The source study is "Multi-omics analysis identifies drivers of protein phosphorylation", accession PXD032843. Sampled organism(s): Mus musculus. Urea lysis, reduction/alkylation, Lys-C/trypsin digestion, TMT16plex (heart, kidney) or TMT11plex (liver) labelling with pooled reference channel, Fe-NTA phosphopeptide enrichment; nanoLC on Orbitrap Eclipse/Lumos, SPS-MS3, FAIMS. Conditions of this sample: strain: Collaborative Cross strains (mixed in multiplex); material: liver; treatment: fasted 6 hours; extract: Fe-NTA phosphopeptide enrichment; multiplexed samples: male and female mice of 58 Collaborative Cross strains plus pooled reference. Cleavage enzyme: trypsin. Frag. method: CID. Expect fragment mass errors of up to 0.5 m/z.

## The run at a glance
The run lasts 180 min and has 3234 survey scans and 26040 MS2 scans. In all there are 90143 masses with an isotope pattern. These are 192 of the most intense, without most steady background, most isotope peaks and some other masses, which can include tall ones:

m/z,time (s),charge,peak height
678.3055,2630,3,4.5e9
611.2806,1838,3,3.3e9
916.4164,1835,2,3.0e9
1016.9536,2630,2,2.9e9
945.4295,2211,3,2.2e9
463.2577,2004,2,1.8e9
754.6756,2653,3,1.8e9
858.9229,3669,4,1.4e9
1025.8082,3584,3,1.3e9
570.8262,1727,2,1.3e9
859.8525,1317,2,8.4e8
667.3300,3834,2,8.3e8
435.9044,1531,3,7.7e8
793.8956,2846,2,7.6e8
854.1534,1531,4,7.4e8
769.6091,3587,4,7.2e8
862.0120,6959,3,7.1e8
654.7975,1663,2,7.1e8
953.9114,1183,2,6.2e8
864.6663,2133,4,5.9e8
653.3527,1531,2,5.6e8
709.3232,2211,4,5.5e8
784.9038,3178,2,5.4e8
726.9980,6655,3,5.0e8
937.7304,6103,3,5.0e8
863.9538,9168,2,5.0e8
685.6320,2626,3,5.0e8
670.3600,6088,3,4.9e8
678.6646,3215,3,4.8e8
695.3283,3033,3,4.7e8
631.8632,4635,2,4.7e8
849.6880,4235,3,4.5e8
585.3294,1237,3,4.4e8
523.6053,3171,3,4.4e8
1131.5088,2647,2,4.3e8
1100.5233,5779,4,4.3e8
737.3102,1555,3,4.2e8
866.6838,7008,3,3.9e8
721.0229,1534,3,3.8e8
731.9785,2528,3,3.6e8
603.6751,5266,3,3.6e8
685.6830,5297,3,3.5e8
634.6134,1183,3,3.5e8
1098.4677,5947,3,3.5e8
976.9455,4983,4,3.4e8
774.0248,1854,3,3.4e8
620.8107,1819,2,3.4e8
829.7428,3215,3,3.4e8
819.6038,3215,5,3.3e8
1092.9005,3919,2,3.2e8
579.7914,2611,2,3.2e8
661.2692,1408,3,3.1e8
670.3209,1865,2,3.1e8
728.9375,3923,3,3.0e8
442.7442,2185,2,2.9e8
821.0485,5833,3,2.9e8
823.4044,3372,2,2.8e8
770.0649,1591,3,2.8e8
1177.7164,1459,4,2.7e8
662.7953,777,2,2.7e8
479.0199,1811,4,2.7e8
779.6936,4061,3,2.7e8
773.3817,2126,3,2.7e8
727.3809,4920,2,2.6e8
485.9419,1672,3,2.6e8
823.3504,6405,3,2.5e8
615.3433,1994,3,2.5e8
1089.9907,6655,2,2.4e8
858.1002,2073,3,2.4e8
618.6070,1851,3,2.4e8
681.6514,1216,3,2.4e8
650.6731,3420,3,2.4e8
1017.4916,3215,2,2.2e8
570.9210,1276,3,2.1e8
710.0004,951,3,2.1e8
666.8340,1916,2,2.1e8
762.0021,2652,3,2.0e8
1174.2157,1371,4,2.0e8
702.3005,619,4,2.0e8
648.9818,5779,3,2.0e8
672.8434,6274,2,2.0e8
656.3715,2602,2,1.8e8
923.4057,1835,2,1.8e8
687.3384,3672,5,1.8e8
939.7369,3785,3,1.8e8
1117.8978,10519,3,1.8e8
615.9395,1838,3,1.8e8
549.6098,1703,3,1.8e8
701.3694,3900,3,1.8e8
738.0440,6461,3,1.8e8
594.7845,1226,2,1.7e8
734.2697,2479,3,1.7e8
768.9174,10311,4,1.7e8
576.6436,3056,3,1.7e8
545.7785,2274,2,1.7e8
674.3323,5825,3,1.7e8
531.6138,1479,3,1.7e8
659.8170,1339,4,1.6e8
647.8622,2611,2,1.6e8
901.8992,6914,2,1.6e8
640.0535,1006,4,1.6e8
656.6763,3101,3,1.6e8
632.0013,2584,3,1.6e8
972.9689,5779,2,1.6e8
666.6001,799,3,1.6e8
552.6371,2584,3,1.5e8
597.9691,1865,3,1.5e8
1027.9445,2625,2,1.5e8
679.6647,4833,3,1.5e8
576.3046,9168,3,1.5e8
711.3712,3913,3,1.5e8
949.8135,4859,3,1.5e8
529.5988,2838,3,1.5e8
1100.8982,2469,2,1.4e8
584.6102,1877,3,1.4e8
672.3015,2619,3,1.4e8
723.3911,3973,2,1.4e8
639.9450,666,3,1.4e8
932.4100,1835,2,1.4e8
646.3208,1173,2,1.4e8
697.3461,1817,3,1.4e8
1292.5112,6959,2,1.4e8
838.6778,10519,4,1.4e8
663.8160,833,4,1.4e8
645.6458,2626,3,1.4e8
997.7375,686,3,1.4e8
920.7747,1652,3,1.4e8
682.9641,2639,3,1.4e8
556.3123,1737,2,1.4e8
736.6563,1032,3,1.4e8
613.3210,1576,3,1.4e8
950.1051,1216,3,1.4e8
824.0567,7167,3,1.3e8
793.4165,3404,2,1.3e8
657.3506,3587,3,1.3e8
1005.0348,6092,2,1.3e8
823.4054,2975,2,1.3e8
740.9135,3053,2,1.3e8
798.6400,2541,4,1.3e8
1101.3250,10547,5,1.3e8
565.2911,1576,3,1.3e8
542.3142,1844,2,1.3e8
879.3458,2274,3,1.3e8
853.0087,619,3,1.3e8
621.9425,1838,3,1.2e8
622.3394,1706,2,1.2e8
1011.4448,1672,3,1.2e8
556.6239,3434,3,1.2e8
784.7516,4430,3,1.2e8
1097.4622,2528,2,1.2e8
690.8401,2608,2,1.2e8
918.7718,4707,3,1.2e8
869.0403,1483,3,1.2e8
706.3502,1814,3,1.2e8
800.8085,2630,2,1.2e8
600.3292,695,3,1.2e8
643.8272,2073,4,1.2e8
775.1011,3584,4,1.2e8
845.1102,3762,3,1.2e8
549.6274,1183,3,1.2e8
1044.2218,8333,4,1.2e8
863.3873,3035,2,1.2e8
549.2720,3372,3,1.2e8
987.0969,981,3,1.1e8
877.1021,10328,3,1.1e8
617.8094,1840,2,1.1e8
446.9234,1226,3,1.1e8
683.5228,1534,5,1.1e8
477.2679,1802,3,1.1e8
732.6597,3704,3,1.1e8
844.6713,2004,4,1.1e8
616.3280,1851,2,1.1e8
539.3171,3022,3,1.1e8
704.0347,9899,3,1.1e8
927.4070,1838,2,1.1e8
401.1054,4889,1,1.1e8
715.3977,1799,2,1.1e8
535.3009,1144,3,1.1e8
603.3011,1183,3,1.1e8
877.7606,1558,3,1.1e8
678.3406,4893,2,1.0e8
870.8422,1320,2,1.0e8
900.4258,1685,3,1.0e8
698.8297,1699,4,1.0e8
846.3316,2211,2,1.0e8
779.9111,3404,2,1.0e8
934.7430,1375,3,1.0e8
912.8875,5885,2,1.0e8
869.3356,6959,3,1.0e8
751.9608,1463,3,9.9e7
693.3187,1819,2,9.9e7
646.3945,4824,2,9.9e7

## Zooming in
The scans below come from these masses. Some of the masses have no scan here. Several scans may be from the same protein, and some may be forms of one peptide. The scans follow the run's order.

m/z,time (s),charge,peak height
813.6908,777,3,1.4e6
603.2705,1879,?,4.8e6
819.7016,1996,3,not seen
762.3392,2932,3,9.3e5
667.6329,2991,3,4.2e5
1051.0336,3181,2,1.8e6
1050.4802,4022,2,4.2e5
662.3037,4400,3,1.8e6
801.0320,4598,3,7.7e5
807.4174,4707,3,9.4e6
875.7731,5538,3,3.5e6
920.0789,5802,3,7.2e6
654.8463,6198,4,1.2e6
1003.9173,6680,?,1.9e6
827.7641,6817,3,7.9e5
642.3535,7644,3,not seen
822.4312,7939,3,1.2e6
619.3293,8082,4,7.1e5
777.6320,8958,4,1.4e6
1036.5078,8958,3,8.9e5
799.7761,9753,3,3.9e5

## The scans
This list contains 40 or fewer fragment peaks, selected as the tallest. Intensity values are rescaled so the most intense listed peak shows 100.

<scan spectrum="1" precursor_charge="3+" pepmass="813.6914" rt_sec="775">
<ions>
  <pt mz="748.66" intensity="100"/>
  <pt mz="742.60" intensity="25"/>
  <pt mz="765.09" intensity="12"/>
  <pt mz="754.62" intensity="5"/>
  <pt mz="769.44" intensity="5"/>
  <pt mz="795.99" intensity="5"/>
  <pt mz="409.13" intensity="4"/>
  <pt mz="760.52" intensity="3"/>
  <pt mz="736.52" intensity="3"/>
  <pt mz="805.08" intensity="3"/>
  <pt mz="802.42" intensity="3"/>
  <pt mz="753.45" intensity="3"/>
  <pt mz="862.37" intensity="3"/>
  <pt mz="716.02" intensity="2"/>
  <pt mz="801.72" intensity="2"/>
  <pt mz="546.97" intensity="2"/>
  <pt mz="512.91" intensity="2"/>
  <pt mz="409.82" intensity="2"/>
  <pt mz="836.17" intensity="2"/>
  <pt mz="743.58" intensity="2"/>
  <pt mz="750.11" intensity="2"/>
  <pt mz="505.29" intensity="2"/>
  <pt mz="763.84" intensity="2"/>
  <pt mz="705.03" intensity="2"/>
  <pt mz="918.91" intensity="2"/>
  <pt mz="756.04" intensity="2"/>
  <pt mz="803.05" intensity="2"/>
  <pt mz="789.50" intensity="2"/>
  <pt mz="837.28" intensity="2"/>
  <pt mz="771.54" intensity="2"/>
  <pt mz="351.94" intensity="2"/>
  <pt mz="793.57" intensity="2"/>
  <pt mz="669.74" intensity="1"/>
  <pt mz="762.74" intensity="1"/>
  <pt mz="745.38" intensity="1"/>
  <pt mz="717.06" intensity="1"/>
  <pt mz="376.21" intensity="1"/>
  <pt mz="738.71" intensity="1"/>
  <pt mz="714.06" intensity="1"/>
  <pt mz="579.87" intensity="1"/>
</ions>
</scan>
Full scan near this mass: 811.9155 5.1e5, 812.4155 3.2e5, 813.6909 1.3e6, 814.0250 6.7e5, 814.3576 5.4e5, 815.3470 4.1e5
Best match: no confident match

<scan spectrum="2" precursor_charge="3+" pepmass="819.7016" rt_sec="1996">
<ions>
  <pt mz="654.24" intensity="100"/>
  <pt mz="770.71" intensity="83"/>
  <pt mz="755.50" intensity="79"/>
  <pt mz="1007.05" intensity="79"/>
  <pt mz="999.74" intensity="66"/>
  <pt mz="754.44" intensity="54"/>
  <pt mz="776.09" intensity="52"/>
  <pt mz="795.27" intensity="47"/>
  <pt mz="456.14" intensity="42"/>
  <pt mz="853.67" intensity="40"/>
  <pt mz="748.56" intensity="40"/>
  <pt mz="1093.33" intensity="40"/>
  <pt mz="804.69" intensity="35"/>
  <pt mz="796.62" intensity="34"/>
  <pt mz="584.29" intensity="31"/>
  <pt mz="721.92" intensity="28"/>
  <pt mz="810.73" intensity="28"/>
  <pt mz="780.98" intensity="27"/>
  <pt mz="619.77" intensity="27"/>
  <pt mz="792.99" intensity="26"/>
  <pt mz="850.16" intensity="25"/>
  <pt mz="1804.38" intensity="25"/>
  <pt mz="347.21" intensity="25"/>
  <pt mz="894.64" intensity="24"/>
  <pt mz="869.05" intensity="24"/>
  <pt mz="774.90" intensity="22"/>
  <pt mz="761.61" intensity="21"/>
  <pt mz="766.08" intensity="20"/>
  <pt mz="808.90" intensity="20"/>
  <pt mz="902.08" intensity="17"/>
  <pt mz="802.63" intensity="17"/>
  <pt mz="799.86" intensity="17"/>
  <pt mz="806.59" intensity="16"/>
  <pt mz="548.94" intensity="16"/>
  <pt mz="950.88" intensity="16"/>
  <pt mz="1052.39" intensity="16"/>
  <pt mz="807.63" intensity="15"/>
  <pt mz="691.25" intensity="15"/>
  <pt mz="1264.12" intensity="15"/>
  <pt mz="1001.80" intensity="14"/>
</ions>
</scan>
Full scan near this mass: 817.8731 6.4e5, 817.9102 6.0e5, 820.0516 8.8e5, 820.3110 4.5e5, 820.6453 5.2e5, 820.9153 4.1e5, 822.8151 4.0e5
Best match: (+229.16)-TVRPEVNAAAS(+79.97)SDEVC(+57.02)DGDR
Posterior probability: 85%
Lower-ranked matches: nothing close
Source protein: Lysine-specific demethylase PHF2 (Phf2, Q9WTU0)
Marked peaks: {"y3": 347.21, "b6++": 456.14, "b8++": 548.94, "b9++": 584.29, "b10++": 619.77, "b11-H3PO4++": 654.24, "b13-H3PO4++": 755.50, "b13++": 804.69, "y7": 850.16, "b14++": 869.05, "b6-NH3": 894.64, "b17-H3PO4++": 1007.05, "y9": 1052.39, "b19-H3PO4++": 1093.33}

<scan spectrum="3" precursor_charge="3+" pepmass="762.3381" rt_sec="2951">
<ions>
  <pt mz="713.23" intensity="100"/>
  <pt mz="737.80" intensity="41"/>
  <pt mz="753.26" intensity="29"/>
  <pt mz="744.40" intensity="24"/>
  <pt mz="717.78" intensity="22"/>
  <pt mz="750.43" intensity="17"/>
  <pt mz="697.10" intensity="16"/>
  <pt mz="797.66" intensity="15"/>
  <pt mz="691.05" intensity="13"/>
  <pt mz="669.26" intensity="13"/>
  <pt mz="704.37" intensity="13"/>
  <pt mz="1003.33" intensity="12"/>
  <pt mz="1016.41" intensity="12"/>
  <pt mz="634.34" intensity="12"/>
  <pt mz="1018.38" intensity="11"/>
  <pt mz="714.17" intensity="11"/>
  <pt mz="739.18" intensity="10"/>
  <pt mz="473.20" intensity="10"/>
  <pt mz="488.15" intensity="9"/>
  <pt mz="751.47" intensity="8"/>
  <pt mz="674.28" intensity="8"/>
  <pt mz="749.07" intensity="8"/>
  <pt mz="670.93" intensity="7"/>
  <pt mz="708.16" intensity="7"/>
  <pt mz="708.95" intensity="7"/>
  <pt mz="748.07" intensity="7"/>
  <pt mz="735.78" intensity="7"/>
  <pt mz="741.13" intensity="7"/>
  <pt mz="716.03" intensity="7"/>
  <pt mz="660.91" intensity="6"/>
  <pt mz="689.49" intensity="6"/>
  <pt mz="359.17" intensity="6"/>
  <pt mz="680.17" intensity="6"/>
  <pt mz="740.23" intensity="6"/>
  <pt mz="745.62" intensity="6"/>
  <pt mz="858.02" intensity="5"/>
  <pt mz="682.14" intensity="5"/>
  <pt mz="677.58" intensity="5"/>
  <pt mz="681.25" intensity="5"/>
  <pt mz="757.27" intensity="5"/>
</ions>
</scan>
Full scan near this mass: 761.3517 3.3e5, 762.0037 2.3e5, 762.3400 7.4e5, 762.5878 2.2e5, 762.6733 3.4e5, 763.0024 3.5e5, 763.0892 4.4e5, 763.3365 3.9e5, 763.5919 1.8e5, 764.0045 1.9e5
Best match: (+229.16)-SDVGTSELPS(+79.97)EDDGVEPSR
Posterior probability: 35%
Lower-ranked matches: nothing close
Source protein: C2 domain-containing protein 3 (C2cd3, Q52KB6), if the peptide is right
Marked peaks: {"y3": 359.17, "y4": 488.15, "y11++": 634.34, "y12++": 691.05, "y9": 1003.33, "b8": 1018.38}

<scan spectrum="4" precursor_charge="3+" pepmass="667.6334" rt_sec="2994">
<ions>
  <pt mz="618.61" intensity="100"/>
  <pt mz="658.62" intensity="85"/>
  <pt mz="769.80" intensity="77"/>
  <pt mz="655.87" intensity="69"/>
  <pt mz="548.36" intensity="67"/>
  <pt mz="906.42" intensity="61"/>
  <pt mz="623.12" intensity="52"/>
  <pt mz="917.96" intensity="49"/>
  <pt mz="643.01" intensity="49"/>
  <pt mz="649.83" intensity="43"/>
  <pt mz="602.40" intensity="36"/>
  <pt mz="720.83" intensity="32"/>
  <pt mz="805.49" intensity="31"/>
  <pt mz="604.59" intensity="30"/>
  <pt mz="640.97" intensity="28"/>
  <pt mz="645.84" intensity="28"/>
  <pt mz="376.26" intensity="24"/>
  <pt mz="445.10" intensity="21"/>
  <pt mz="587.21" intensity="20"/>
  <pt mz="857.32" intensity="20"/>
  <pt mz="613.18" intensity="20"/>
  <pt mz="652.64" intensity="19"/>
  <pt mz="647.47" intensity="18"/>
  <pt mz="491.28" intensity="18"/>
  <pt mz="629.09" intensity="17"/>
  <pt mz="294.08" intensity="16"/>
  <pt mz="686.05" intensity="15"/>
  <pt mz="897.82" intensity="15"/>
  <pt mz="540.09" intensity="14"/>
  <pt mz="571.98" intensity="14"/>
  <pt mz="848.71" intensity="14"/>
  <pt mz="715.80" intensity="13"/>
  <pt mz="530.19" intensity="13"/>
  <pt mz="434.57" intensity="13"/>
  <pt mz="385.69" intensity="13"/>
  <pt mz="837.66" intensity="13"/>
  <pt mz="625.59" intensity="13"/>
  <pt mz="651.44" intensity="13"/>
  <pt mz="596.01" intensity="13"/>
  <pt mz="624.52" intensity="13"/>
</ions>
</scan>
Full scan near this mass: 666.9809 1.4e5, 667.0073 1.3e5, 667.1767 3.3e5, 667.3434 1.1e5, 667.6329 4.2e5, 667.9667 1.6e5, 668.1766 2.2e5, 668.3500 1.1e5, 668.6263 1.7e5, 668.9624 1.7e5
Best match: (+42.01)-M(+15.99)DSASQDINLNS(+79.97)PNK(+229.16)
Posterior probability: 99%
Lower-ranked matches: nothing close
Source protein: Tumor protein D54 (Tpd52l2, Q9CYZ2)
Marked peaks: {"y1": 376.26, "y6++": 491.28, "y7++": 548.36, "y3": 587.21, "y8++": 604.59, "b11++": 624.52, "y11-H3PO4++": 720.83, "y11++": 769.80, "y12++": 805.49, "y14++ or b8": 906.42}

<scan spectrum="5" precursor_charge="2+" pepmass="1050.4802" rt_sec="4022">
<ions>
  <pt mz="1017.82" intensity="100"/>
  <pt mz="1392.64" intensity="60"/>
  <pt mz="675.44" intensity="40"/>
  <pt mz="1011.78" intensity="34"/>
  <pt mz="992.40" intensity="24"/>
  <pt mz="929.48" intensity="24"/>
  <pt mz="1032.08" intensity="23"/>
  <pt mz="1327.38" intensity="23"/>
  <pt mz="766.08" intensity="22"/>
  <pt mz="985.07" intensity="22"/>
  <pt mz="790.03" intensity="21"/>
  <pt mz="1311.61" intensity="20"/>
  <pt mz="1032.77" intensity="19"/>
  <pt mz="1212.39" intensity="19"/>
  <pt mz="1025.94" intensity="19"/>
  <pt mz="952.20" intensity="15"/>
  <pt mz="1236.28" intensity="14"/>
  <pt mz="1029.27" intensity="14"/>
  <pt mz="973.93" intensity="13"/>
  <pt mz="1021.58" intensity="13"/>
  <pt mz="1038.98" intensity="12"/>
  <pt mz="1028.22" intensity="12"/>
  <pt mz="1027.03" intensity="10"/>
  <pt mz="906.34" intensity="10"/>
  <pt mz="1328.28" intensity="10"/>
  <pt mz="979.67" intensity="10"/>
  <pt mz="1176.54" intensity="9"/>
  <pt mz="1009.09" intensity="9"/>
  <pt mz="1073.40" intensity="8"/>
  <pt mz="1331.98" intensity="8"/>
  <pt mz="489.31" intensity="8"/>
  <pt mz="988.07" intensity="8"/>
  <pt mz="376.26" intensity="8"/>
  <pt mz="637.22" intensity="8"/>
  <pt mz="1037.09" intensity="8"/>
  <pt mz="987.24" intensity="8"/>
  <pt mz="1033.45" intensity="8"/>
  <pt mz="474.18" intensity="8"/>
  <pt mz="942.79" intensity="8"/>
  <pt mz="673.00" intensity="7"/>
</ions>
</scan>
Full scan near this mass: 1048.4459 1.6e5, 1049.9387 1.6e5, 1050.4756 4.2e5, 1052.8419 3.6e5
Best match: (+229.16)-DEYEYVS(+79.97)DDGELK(+229.16)
Posterior probability: 99%
Lower-ranked matches: nothing close
Source protein: Lysine-specific demethylase PHF2 (Phf2, Q9WTU0)
Marked peaks: {"y1": 376.26, "b2": 474.18, "y2": 489.31, "b3": 637.22, "y4": 675.44, "b4": 766.08, "y5": 790.03, "b6": 1028.22, "y8-H3PO4": 1073.40, "b8-H3PO4": 1212.39, "y9-H3PO4": 1236.28, "b9-H3PO4": 1327.38, "b9-H3PO4 isotope": 1328.28}

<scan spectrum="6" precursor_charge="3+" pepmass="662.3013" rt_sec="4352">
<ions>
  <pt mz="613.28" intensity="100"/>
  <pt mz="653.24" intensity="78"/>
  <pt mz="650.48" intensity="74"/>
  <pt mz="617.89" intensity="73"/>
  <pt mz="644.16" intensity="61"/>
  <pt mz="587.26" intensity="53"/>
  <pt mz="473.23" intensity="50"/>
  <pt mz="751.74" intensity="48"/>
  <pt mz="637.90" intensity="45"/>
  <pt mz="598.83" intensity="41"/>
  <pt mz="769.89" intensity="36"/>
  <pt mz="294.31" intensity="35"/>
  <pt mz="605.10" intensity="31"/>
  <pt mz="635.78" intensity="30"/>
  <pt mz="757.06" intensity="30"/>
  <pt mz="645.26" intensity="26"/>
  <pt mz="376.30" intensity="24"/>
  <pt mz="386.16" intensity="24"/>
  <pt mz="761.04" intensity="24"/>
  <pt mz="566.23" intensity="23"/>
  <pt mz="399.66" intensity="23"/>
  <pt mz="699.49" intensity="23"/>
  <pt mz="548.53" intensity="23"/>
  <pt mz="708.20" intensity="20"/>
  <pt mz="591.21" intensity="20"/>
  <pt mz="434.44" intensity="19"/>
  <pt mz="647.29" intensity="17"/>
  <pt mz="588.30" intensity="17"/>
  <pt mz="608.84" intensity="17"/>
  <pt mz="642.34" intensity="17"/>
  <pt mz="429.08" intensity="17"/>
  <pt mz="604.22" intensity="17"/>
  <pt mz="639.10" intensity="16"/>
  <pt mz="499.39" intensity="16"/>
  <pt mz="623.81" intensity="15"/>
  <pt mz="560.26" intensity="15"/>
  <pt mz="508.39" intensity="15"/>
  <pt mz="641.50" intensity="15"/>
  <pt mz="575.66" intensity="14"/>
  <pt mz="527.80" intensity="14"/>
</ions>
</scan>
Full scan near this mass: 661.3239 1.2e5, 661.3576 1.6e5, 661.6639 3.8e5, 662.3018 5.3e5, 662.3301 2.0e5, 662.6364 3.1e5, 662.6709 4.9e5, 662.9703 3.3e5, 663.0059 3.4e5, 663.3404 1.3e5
Against scan 4, the neutral mass is about 16.00 Da lighter. Recurring here: scan 4's y1, y3, y7++ and y11++.
Best match: (+42.01)-MDSASQDINLNS(+79.97)PNK(+229.16)
Posterior probability: 95%
Lower-ranked matches: nothing close
Source protein: Tumor protein D54 (Tpd52l2, Q9CYZ2)
Marked peaks: {"y3++": 294.31, "y1": 376.30, "b4-H2O": 429.08, "y7++": 548.53, "y3": 587.26, "y3 isotope": 588.30, "y8++": 605.10, "b13-H3PO4++": 699.49, "y11++": 769.89}

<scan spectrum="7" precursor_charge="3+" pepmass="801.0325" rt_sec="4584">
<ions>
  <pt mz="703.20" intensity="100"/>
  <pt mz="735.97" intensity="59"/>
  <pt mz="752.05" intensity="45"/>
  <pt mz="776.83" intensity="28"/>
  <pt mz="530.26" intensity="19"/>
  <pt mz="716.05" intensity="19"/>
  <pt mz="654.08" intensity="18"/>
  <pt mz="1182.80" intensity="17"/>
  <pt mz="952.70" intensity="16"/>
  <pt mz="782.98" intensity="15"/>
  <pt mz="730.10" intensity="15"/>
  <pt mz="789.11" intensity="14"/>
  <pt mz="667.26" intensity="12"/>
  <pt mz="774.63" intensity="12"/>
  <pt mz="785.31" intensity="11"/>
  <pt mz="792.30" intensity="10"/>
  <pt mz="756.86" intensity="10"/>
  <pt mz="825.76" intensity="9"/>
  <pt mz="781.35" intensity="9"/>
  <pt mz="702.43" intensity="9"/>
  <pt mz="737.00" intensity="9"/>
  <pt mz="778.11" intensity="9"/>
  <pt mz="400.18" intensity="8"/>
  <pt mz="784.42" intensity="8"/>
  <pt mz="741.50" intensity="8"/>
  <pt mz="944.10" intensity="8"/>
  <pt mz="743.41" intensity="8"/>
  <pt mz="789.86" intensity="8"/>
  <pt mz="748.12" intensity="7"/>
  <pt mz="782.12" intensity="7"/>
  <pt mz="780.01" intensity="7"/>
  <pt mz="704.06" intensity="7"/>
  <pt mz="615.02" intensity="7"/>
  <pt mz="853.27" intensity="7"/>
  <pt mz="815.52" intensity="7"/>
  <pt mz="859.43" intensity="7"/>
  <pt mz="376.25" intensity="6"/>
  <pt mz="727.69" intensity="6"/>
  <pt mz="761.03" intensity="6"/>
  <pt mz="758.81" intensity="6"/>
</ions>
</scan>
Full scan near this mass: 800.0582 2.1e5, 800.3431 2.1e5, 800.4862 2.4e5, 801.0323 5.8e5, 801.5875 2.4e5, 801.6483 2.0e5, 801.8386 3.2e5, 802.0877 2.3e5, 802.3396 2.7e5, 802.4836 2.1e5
Best match: (+229.16)-GGLNT(+79.97)PLHESDFSGVT(+79.97)PQR
Posterior probability: 40%
Lower-ranked matches: nothing close
Source protein: Cell division cycle 5-like protein (Cdc5l, Q6A068), if the peptide is right
Marked peaks: {"y3": 400.18, "b9++": 615.02, "b11++": 716.05, "y13-H3PO4++": 727.69, "b5": 752.05, "y13++": 776.83, "b12++": 789.11, "y14++": 825.76, "b16-H3PO4++": 952.70}

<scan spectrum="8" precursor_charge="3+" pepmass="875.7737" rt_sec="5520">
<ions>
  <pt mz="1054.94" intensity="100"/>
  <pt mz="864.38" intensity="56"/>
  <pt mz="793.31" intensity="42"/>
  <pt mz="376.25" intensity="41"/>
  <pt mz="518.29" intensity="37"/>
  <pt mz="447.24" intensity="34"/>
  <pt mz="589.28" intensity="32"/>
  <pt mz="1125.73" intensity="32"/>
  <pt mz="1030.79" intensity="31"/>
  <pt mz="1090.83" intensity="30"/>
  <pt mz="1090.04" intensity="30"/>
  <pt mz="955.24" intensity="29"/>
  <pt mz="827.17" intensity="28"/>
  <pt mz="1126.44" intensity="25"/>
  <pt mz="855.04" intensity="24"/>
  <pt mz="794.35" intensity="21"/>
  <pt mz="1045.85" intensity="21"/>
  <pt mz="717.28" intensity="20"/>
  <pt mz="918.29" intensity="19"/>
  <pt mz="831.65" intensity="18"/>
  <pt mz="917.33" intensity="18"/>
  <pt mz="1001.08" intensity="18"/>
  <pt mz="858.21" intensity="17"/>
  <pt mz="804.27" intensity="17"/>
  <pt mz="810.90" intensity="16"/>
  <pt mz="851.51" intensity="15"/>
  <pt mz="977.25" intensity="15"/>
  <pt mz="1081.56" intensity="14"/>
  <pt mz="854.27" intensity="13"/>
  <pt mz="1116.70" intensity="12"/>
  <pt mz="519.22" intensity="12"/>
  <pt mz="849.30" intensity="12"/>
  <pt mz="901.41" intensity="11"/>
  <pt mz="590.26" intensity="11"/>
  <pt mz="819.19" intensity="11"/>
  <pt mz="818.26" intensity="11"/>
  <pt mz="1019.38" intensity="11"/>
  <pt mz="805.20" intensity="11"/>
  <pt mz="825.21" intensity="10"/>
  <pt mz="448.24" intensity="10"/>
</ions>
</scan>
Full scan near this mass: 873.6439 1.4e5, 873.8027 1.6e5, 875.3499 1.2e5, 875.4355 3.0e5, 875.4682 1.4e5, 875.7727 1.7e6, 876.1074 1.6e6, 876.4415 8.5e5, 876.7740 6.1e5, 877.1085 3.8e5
Best match: (+229.16)-VSS(+79.97)PLPSPSAMSDAANSQAAAK(+229.16)
Posterior probability: 65%
Lower-ranked matches: (+229.16)-VS(+79.97)SPLPSPSAMSDAANSQAAAK(+229.16), probability 15%
The doubt is over which residue is modified.
Source protein: Transcriptional repressor p66-beta (Gatad2b, Q8VHR5)
Marked peaks, taking the likeliest candidate: {"y1": 376.25, "y2": 447.24, "y2 isotope": 448.24, "y3": 518.29, "y3 isotope": 519.22, "y4": 589.28, "y4 isotope": 590.26, "y5": 717.28, "b5": 793.31, "b5 isotope": 794.35, "y6": 804.27, "y6 isotope": 805.20, "b14++": 819.19, "y15++": 825.21, "b15++": 854.27, "y7-NH3": 901.41, "y17++": 917.33, "y7": 918.29, "b17++": 955.24, "b7": 977.25, "b18++": 1019.38, "b19++": 1054.94, "b20++": 1090.04, "b21-H2O++": 1116.70, "b21++": 1125.73}

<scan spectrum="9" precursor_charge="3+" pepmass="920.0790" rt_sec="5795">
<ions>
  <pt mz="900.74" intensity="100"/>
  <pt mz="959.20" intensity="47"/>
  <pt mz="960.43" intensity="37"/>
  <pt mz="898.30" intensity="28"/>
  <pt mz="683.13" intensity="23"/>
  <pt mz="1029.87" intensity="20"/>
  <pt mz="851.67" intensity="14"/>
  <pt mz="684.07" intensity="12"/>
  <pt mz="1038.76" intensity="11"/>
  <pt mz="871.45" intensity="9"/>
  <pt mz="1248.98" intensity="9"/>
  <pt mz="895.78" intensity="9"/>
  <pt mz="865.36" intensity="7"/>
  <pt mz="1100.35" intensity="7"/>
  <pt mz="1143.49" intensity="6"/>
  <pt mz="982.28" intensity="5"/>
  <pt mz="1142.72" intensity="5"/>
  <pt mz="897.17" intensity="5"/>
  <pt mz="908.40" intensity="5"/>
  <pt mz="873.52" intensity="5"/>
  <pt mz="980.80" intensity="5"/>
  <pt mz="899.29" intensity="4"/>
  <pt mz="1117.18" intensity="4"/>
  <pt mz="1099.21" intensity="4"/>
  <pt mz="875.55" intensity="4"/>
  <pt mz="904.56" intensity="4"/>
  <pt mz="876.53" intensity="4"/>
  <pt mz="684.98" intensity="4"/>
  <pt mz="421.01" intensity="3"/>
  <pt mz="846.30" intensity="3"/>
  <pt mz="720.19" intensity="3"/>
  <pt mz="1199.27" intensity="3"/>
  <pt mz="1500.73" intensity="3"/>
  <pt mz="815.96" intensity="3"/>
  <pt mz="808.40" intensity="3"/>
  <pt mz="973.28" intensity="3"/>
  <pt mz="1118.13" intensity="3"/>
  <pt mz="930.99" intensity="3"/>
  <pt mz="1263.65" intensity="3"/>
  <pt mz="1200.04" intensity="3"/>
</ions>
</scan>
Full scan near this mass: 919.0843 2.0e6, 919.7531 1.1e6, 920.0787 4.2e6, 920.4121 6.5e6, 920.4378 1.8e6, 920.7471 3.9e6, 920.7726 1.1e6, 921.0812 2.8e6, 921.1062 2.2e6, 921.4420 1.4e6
Best match: (+229.16)-ENGSDNLPPS(+79.97)PGSGDQTLPDHAPF
Posterior probability: 65%
Lower-ranked matches: (+229.16)-ENGSDNLPPSPGS(+79.97)GDQTLPDHAPF, probability 20%
The doubt is over which residue is modified.
Source protein: Tumor protein D54 (Tpd52l2, Q9CYZ2)
Marked peaks, taking the likeliest candidate: {"y6": 683.13, "y6 isotope": 684.07, "b6": 846.30, "y16++": 851.67, "y8": 897.17, "y17++": 900.74, "b7": 959.20, "b18-H2O++ or b18-NH3++": 1029.87, "b18++": 1038.76, "y22++": 1143.49, "b22-H3PO4++": 1199.27, "b22++": 1248.98}

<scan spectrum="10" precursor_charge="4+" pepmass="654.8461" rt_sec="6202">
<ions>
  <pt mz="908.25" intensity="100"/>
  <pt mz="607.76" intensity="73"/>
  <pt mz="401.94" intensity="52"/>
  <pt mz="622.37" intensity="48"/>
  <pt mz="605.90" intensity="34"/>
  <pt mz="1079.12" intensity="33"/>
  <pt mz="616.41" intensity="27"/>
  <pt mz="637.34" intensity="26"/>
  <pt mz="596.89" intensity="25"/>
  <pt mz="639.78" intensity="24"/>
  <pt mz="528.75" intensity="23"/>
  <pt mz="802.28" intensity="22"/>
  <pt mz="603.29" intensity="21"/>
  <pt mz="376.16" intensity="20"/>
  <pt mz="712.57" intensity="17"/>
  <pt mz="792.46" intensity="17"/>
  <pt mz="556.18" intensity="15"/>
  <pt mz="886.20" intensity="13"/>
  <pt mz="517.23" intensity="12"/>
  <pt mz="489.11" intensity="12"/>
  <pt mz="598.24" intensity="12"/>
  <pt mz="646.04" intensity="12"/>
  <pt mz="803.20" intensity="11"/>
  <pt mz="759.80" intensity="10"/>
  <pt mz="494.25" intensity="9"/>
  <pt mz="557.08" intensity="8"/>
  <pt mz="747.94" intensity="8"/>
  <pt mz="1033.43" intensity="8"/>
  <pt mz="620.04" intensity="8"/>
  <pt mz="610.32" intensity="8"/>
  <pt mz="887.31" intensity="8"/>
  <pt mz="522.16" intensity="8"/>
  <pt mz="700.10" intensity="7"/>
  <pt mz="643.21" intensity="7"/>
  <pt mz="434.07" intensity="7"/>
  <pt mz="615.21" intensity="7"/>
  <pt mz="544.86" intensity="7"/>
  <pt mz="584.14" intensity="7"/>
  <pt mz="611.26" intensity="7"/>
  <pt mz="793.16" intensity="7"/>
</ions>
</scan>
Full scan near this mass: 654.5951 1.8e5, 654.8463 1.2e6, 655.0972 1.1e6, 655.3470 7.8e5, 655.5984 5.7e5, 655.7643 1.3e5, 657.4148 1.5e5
Best match: (+229.16)-IEVEEGFC(+57.02)S(+79.97)PK(+229.16)PSEIK(+229.16)
Posterior probability: 98%
Lower-ranked matches: nothing close
Source protein: Mediator of RNA polymerase II transcription subunit 13 (Med13, Q5SWW4)
Marked peaks: {"y1": 376.16, "y5++": 401.94, "y2": 489.11, "b7++": 517.23, "y9+++": 528.75, "y10-H3PO4+++": 544.86, "y11+++ or b8++": 596.89, "y12+++": 639.78, "b4": 700.10, "y8++": 712.57, "y9++": 792.46, "y5": 802.28, "y5 isotope": 803.20, "b6": 886.20, "b6 isotope": 887.31, "b11++": 908.25, "b7": 1033.43}

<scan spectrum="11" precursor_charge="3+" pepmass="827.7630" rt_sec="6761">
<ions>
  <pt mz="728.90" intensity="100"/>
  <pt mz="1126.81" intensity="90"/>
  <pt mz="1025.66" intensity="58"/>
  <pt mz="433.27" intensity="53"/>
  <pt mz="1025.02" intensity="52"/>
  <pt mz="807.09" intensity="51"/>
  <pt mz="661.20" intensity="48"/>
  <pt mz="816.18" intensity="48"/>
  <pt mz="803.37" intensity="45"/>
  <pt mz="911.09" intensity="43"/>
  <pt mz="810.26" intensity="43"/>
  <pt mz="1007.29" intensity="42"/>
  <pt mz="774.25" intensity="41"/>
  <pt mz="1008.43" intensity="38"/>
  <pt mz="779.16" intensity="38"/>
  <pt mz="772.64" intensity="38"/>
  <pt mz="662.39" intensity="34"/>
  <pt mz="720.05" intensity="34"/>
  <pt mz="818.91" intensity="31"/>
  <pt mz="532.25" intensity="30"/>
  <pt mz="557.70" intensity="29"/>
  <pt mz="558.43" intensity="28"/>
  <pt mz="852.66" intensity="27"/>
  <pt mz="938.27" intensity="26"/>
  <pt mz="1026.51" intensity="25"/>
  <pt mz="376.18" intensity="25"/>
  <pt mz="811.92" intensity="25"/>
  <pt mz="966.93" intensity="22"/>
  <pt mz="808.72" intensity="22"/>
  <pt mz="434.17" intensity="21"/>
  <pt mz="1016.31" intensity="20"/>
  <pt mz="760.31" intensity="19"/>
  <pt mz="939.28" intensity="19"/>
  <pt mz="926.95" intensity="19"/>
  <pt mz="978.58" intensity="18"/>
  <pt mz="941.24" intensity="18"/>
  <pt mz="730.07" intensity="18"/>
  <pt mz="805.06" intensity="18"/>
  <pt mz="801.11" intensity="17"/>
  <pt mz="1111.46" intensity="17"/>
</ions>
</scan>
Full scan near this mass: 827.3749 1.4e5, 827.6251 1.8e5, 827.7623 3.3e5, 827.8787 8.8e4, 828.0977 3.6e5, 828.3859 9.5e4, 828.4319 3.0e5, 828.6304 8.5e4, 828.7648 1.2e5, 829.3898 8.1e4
Best match: (+229.16)-AS(+79.97)LPM(+15.99)LSPTGSPQEVEVGK(+229.16)
Posterior probability: 70%
Lower-ranked matches: (+229.16)-ASLPM(+15.99)LS(+79.97)PTGSPQEVEVGK(+229.16), probability 25%
The doubt is over which residue is modified.
Source protein: C-type lectin domain family 2 member D (Clec2d, Q91V08)
Marked peaks, taking the likeliest candidate: {"y1": 376.18, "y2": 433.27, "y2 isotope": 434.17, "y3": 532.25, "y8++": 557.70, "y4": 661.20, "y12++": 728.90, "y5": 760.31, "y13++": 772.64, "b15++": 911.09, "b6": 938.27, "b6 isotope": 939.28, "y17++ or b7-H2O": 1007.29, "b17++": 1025.02}

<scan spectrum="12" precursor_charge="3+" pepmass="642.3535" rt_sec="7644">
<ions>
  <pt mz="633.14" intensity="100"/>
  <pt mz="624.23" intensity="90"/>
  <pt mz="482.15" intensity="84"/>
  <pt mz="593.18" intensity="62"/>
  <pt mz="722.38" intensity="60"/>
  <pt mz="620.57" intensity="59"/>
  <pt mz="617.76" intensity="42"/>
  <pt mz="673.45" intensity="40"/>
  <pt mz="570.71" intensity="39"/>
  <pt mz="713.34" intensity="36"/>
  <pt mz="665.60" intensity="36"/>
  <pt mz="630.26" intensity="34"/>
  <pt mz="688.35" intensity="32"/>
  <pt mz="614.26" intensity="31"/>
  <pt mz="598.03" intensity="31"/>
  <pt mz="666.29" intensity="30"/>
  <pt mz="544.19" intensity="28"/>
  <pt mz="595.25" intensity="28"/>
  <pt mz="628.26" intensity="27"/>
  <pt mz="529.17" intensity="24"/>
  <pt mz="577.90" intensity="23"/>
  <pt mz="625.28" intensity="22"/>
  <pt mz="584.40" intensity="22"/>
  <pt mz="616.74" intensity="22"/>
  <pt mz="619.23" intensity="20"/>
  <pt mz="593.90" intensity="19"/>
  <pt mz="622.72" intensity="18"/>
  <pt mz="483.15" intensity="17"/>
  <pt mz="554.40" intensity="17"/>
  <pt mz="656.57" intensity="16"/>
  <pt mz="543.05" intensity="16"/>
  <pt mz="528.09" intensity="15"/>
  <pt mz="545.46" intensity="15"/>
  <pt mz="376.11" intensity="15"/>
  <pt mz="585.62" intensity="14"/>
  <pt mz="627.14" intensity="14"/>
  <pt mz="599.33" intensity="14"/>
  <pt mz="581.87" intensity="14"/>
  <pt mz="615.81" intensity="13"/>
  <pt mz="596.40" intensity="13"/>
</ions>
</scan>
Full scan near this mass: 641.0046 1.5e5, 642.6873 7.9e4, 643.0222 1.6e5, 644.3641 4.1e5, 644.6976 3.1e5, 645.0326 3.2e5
Best match: (+229.16)-SGVGTGPPS(+79.97)PIALPPLR
Posterior probability: 90%
Lower-ranked matches: nothing close
Source protein: Dual specificity tyrosine-phosphorylation-regulated kinase 2 (Dyrk2, Q5U4C9)
Marked peaks: {"y4": 482.15, "y4 isotope": 483.15, "y10++": 570.71, "y5": 595.25, "y5 isotope": 596.40, "b12-H3PO4++": 616.74, "y11++": 619.23, "b11++": 630.26, "b12++": 665.60, "y6": 666.29, "b13-H3PO4++": 673.45, "b6": 688.35, "b13++": 722.38}

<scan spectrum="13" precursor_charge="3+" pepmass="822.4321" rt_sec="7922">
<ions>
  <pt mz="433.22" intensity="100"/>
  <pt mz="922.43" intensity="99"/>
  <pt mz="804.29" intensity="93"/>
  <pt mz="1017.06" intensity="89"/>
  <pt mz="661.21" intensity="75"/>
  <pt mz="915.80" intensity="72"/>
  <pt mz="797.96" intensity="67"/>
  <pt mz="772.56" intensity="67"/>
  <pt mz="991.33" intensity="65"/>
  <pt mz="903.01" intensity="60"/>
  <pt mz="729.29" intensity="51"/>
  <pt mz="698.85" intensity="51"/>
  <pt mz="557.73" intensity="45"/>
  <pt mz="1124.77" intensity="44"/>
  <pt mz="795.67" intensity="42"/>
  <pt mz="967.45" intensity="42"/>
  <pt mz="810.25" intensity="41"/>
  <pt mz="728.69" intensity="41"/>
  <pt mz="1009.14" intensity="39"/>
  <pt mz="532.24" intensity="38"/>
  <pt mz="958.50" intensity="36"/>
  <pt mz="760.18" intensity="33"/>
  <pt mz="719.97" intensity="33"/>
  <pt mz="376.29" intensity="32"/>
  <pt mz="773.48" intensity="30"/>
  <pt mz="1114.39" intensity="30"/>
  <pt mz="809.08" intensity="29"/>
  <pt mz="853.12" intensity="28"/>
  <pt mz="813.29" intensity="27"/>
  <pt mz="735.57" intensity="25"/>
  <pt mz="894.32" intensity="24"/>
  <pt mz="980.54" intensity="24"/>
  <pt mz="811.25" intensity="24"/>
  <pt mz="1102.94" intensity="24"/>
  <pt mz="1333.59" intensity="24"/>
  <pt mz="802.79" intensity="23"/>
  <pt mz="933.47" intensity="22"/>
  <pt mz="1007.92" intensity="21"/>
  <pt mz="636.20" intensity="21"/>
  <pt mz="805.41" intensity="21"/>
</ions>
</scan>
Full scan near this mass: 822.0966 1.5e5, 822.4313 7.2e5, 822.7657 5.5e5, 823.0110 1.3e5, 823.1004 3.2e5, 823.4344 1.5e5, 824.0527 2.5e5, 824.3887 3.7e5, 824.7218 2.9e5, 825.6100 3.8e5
Best match: (+229.16)-AS(+79.97)LPMLSPTGSPQEVEVGK(+229.16)
Posterior probability: 60%
Lower-ranked matches: (+229.16)-ASLPMLS(+79.97)PTGSPQEVEVGK(+229.16), probability 35%
The doubt is over which residue is modified.
Source protein: C-type lectin domain family 2 member D (Clec2d, Q91V08)
Marked peaks, taking the likeliest candidate: {"y1": 376.29, "y2": 433.22, "y3": 532.24, "y8++": 557.73, "y4": 661.21, "y12++": 729.29, "y5": 760.18, "y13++": 772.56, "b14-H3PO4++": 804.29, "b5": 809.08, "b14++": 853.12, "b15++": 903.01, "b6": 922.43, "b16-H2O++": 958.50, "b16++": 967.45, "b17-H2O++": 1007.92, "b17++": 1017.06, "y8": 1114.39, "b11-H2O": 1333.59}

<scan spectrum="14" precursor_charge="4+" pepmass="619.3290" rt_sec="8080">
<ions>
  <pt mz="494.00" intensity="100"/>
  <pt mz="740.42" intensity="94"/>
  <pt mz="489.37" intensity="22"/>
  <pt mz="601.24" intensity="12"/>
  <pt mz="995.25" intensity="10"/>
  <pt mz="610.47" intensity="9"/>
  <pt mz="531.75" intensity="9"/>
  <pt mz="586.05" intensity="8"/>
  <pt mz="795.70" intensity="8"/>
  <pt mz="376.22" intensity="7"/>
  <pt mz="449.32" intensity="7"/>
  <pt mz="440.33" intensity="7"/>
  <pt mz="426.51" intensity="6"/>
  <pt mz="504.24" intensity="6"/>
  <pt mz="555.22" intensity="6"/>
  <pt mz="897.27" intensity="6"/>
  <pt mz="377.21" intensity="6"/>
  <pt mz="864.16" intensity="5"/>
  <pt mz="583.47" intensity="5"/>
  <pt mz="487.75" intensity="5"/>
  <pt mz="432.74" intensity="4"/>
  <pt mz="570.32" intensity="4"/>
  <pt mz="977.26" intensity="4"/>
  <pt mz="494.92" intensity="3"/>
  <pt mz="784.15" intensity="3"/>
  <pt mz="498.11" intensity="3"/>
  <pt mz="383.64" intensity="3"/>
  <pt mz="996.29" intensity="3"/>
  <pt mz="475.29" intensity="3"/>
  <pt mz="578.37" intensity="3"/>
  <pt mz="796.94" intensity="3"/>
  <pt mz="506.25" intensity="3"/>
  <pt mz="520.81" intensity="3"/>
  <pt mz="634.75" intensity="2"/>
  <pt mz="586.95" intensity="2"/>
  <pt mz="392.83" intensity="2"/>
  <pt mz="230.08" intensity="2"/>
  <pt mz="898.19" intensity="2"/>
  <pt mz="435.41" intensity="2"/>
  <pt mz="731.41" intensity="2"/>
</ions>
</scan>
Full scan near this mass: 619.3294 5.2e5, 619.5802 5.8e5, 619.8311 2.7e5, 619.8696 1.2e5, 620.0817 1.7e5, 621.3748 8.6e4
Best match: (+229.16)-ESAS(+79.97)PTIPNLDLLEAHTK(+229.16)
Posterior probability: 75%
Lower-ranked matches: (+229.16)-ES(+79.97)ASPTIPNLDLLEAHTK(+229.16), probability 10%
The doubt is over which residue is modified.
Source protein: Lysine-specific demethylase PHF2 (Phf2, Q9WTU0)
Marked peaks, taking the likeliest candidate: {"y1": 376.22, "a3": 489.37, "y11+++": 494.00, "y7++": 520.81, "y12+++": 531.75, "y8++": 578.37, "y11++": 740.42, "b7": 995.25, "b7 isotope": 996.29}

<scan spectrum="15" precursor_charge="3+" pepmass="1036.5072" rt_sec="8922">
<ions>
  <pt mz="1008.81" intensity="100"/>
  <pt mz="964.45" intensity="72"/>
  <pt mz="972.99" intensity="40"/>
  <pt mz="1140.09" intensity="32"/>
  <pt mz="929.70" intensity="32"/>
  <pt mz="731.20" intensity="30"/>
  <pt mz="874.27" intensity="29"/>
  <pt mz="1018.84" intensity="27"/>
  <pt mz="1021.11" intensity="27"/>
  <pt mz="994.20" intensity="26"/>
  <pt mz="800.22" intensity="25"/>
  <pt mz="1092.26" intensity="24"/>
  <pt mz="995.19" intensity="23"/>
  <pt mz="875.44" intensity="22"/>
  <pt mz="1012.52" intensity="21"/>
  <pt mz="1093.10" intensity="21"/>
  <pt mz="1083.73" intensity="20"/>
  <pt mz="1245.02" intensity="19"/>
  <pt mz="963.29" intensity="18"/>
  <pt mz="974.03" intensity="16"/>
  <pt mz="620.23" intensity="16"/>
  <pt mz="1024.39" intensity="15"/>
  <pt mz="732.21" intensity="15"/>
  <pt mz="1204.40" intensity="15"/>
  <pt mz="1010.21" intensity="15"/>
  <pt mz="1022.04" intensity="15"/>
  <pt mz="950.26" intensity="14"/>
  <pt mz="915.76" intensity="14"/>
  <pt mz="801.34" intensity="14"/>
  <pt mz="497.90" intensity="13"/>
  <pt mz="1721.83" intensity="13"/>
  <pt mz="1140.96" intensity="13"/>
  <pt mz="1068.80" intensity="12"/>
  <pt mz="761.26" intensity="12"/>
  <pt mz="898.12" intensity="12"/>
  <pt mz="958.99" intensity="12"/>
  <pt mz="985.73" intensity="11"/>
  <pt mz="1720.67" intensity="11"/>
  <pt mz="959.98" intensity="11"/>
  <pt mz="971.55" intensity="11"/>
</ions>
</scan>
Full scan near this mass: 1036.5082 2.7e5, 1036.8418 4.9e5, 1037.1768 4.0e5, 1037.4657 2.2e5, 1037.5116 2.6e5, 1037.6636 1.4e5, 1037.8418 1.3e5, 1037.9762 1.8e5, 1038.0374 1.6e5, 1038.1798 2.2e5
Best match: (+229.16)-TLFLGIPDENFEDHSAPPS(+79.97)PEEK(+229.16)
Posterior probability: 85%
Lower-ranked matches: (+229.16)-TLFLGIPDENFEDHS(+79.97)APPSPEEK(+229.16), probability 5%
The doubt is over which residue is modified.
Source protein: Mitogen-activated protein kinase kinase kinase 5 (Map3k5, O35099)
Marked peaks, taking the likeliest candidate: {"y7-H3PO4++ or y6++": 497.90, "y4": 731.20, "y4 isotope": 732.21, "b5": 761.26, "y5-H3PO4": 800.22, "y5-H3PO4 isotope": 801.34, "b6": 874.27, "y5": 898.12, "b14++": 929.70, "b15-NH3++ or b15-H2O++": 964.45, "b7": 971.55, "b15++": 972.99, "y7-H3PO4": 994.20, "b16++": 1008.81, "y16++": 1068.80, "y7": 1092.26, "y7 isotope": 1093.10, "b19-H3PO4++": 1140.09, "b13": 1720.67, "b13 isotope": 1721.83}

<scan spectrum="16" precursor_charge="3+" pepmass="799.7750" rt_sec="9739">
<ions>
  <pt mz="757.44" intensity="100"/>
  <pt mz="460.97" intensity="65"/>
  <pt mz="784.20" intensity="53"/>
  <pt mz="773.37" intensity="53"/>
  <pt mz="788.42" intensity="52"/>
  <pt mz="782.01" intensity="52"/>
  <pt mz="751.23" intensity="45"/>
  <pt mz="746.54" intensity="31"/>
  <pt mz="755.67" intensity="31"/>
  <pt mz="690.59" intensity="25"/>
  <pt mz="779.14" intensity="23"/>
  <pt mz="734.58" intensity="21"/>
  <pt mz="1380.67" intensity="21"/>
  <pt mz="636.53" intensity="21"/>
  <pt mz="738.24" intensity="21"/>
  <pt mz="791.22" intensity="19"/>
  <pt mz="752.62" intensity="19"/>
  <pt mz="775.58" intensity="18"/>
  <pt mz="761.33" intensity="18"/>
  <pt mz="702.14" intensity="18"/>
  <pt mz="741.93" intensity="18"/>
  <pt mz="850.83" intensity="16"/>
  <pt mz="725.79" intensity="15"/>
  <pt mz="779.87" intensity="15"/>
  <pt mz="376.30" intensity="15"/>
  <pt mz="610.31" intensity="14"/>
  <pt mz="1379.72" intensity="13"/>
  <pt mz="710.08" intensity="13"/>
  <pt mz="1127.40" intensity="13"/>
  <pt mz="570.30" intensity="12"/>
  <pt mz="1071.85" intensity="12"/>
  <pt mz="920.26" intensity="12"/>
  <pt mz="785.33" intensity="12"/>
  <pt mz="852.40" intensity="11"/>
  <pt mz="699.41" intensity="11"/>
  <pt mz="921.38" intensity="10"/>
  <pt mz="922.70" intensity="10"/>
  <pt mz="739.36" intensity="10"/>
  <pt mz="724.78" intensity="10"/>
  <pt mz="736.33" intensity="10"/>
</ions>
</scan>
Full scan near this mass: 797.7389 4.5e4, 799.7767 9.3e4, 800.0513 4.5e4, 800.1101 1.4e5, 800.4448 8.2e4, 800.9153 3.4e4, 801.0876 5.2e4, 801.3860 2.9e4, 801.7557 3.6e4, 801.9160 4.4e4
Best match: (+229.16)-ALRPPSS(+79.97)PGVFGALQSFK(+229.16)
Posterior probability: 70%
Lower-ranked matches: (+229.16)-ALRPPS(+79.97)SPGVFGALQSFK(+229.16), probability 25%
The doubt is over which residue is modified.
Source protein: Lysine-specific demethylase PHF2 (Phf2, Q9WTU0)
Marked peaks, taking the likeliest candidate: {"y1": 376.30, "b7-H3PO4++": 460.97, "b3": 570.30, "y3": 610.31, "b10++": 636.53, "y11++": 690.59, "b11++": 710.08, "b13-H3PO4++ or y12-H3PO4++": 724.78, "y4 or b12++": 738.24, "b5-H2O": 746.54, "y6": 922.70, "y11": 1379.72}

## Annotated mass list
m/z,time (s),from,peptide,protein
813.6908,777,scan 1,not assigned,-
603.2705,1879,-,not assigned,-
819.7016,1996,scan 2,(+229.16)-TVRPEVNAAAS(+79.97)SDEVC(+57.02)DGDR,Phf2
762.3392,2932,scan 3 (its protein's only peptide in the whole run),(+229.16)-SDVGTSELPS(+79.97)EDDGVEPSR (only a guess),"C2cd3, if the peptide is right (rests on one peptide)"
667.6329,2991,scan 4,(+42.01)-M(+15.99)DSASQDINLNS(+79.97)PNK(+229.16),Tpd52l2
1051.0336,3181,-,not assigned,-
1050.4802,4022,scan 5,(+229.16)-DEYEYVS(+79.97)DDGELK(+229.16),Phf2
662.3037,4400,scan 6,(+42.01)-MDSASQDINLNS(+79.97)PNK(+229.16),Tpd52l2
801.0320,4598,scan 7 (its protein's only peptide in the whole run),(+229.16)-GGLNT(+79.97)PLHESDFSGVT(+79.97)PQR (only a guess),"Cdc5l, if the peptide is right (rests on one peptide)"
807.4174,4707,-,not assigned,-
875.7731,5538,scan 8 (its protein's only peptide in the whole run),(+229.16)-VSS(+79.97)PLPSPSAMSDAANSQAAAK(+229.16) (site uncertain),Gatad2b (rests on one peptide)
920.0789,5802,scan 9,(+229.16)-ENGSDNLPPS(+79.97)PGSGDQTLPDHAPF (site uncertain),Tpd52l2
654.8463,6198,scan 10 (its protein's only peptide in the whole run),(+229.16)-IEVEEGFC(+57.02)S(+79.97)PK(+229.16)PSEIK(+229.16),Med13 (rests on one peptide)
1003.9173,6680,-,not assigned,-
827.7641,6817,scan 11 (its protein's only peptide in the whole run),(+229.16)-AS(+79.97)LPM(+15.99)LSPTGSPQEVEVGK(+229.16) (site uncertain),Clec2d (rests on one peptide)
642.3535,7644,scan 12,(+229.16)-SGVGTGPPS(+79.97)PIALPPLR,Dyrk2
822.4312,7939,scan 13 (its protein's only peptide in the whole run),(+229.16)-AS(+79.97)LPMLSPTGSPQEVEVGK(+229.16) (site uncertain),Clec2d (rests on one peptide)
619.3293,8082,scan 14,(+229.16)-ESAS(+79.97)PTIPNLDLLEAHTK(+229.16) (site uncertain),Phf2
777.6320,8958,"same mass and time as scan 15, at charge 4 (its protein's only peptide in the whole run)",(+229.16)-TLFLGIPDENFEDHSAPPS(+79.97)PEEK(+229.16) (site uncertain),Map3k5 (rests on one peptide)
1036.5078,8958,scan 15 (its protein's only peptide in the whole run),(+229.16)-TLFLGIPDENFEDHSAPPS(+79.97)PEEK(+229.16) (site uncertain),Map3k5 (rests on one peptide)
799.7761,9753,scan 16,(+229.16)-ALRPPSS(+79.97)PGVFGALQSFK(+229.16) (site uncertain),Phf2

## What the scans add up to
- Scans 2, 5, 14 and 16: 4 peptides of Lysine-specific demethylase PHF2 (Phf2, Q9WTU0). These scans cover residues 448-467, 533-550, 645-662 and 671-683 of its 1096 residues.
- Scans 4, 6 and 9: 2 peptides of Tumor protein D54 (Tpd52l2, Q9CYZ2). These scans cover residues 1-15 and 197-220 of its 220 residues.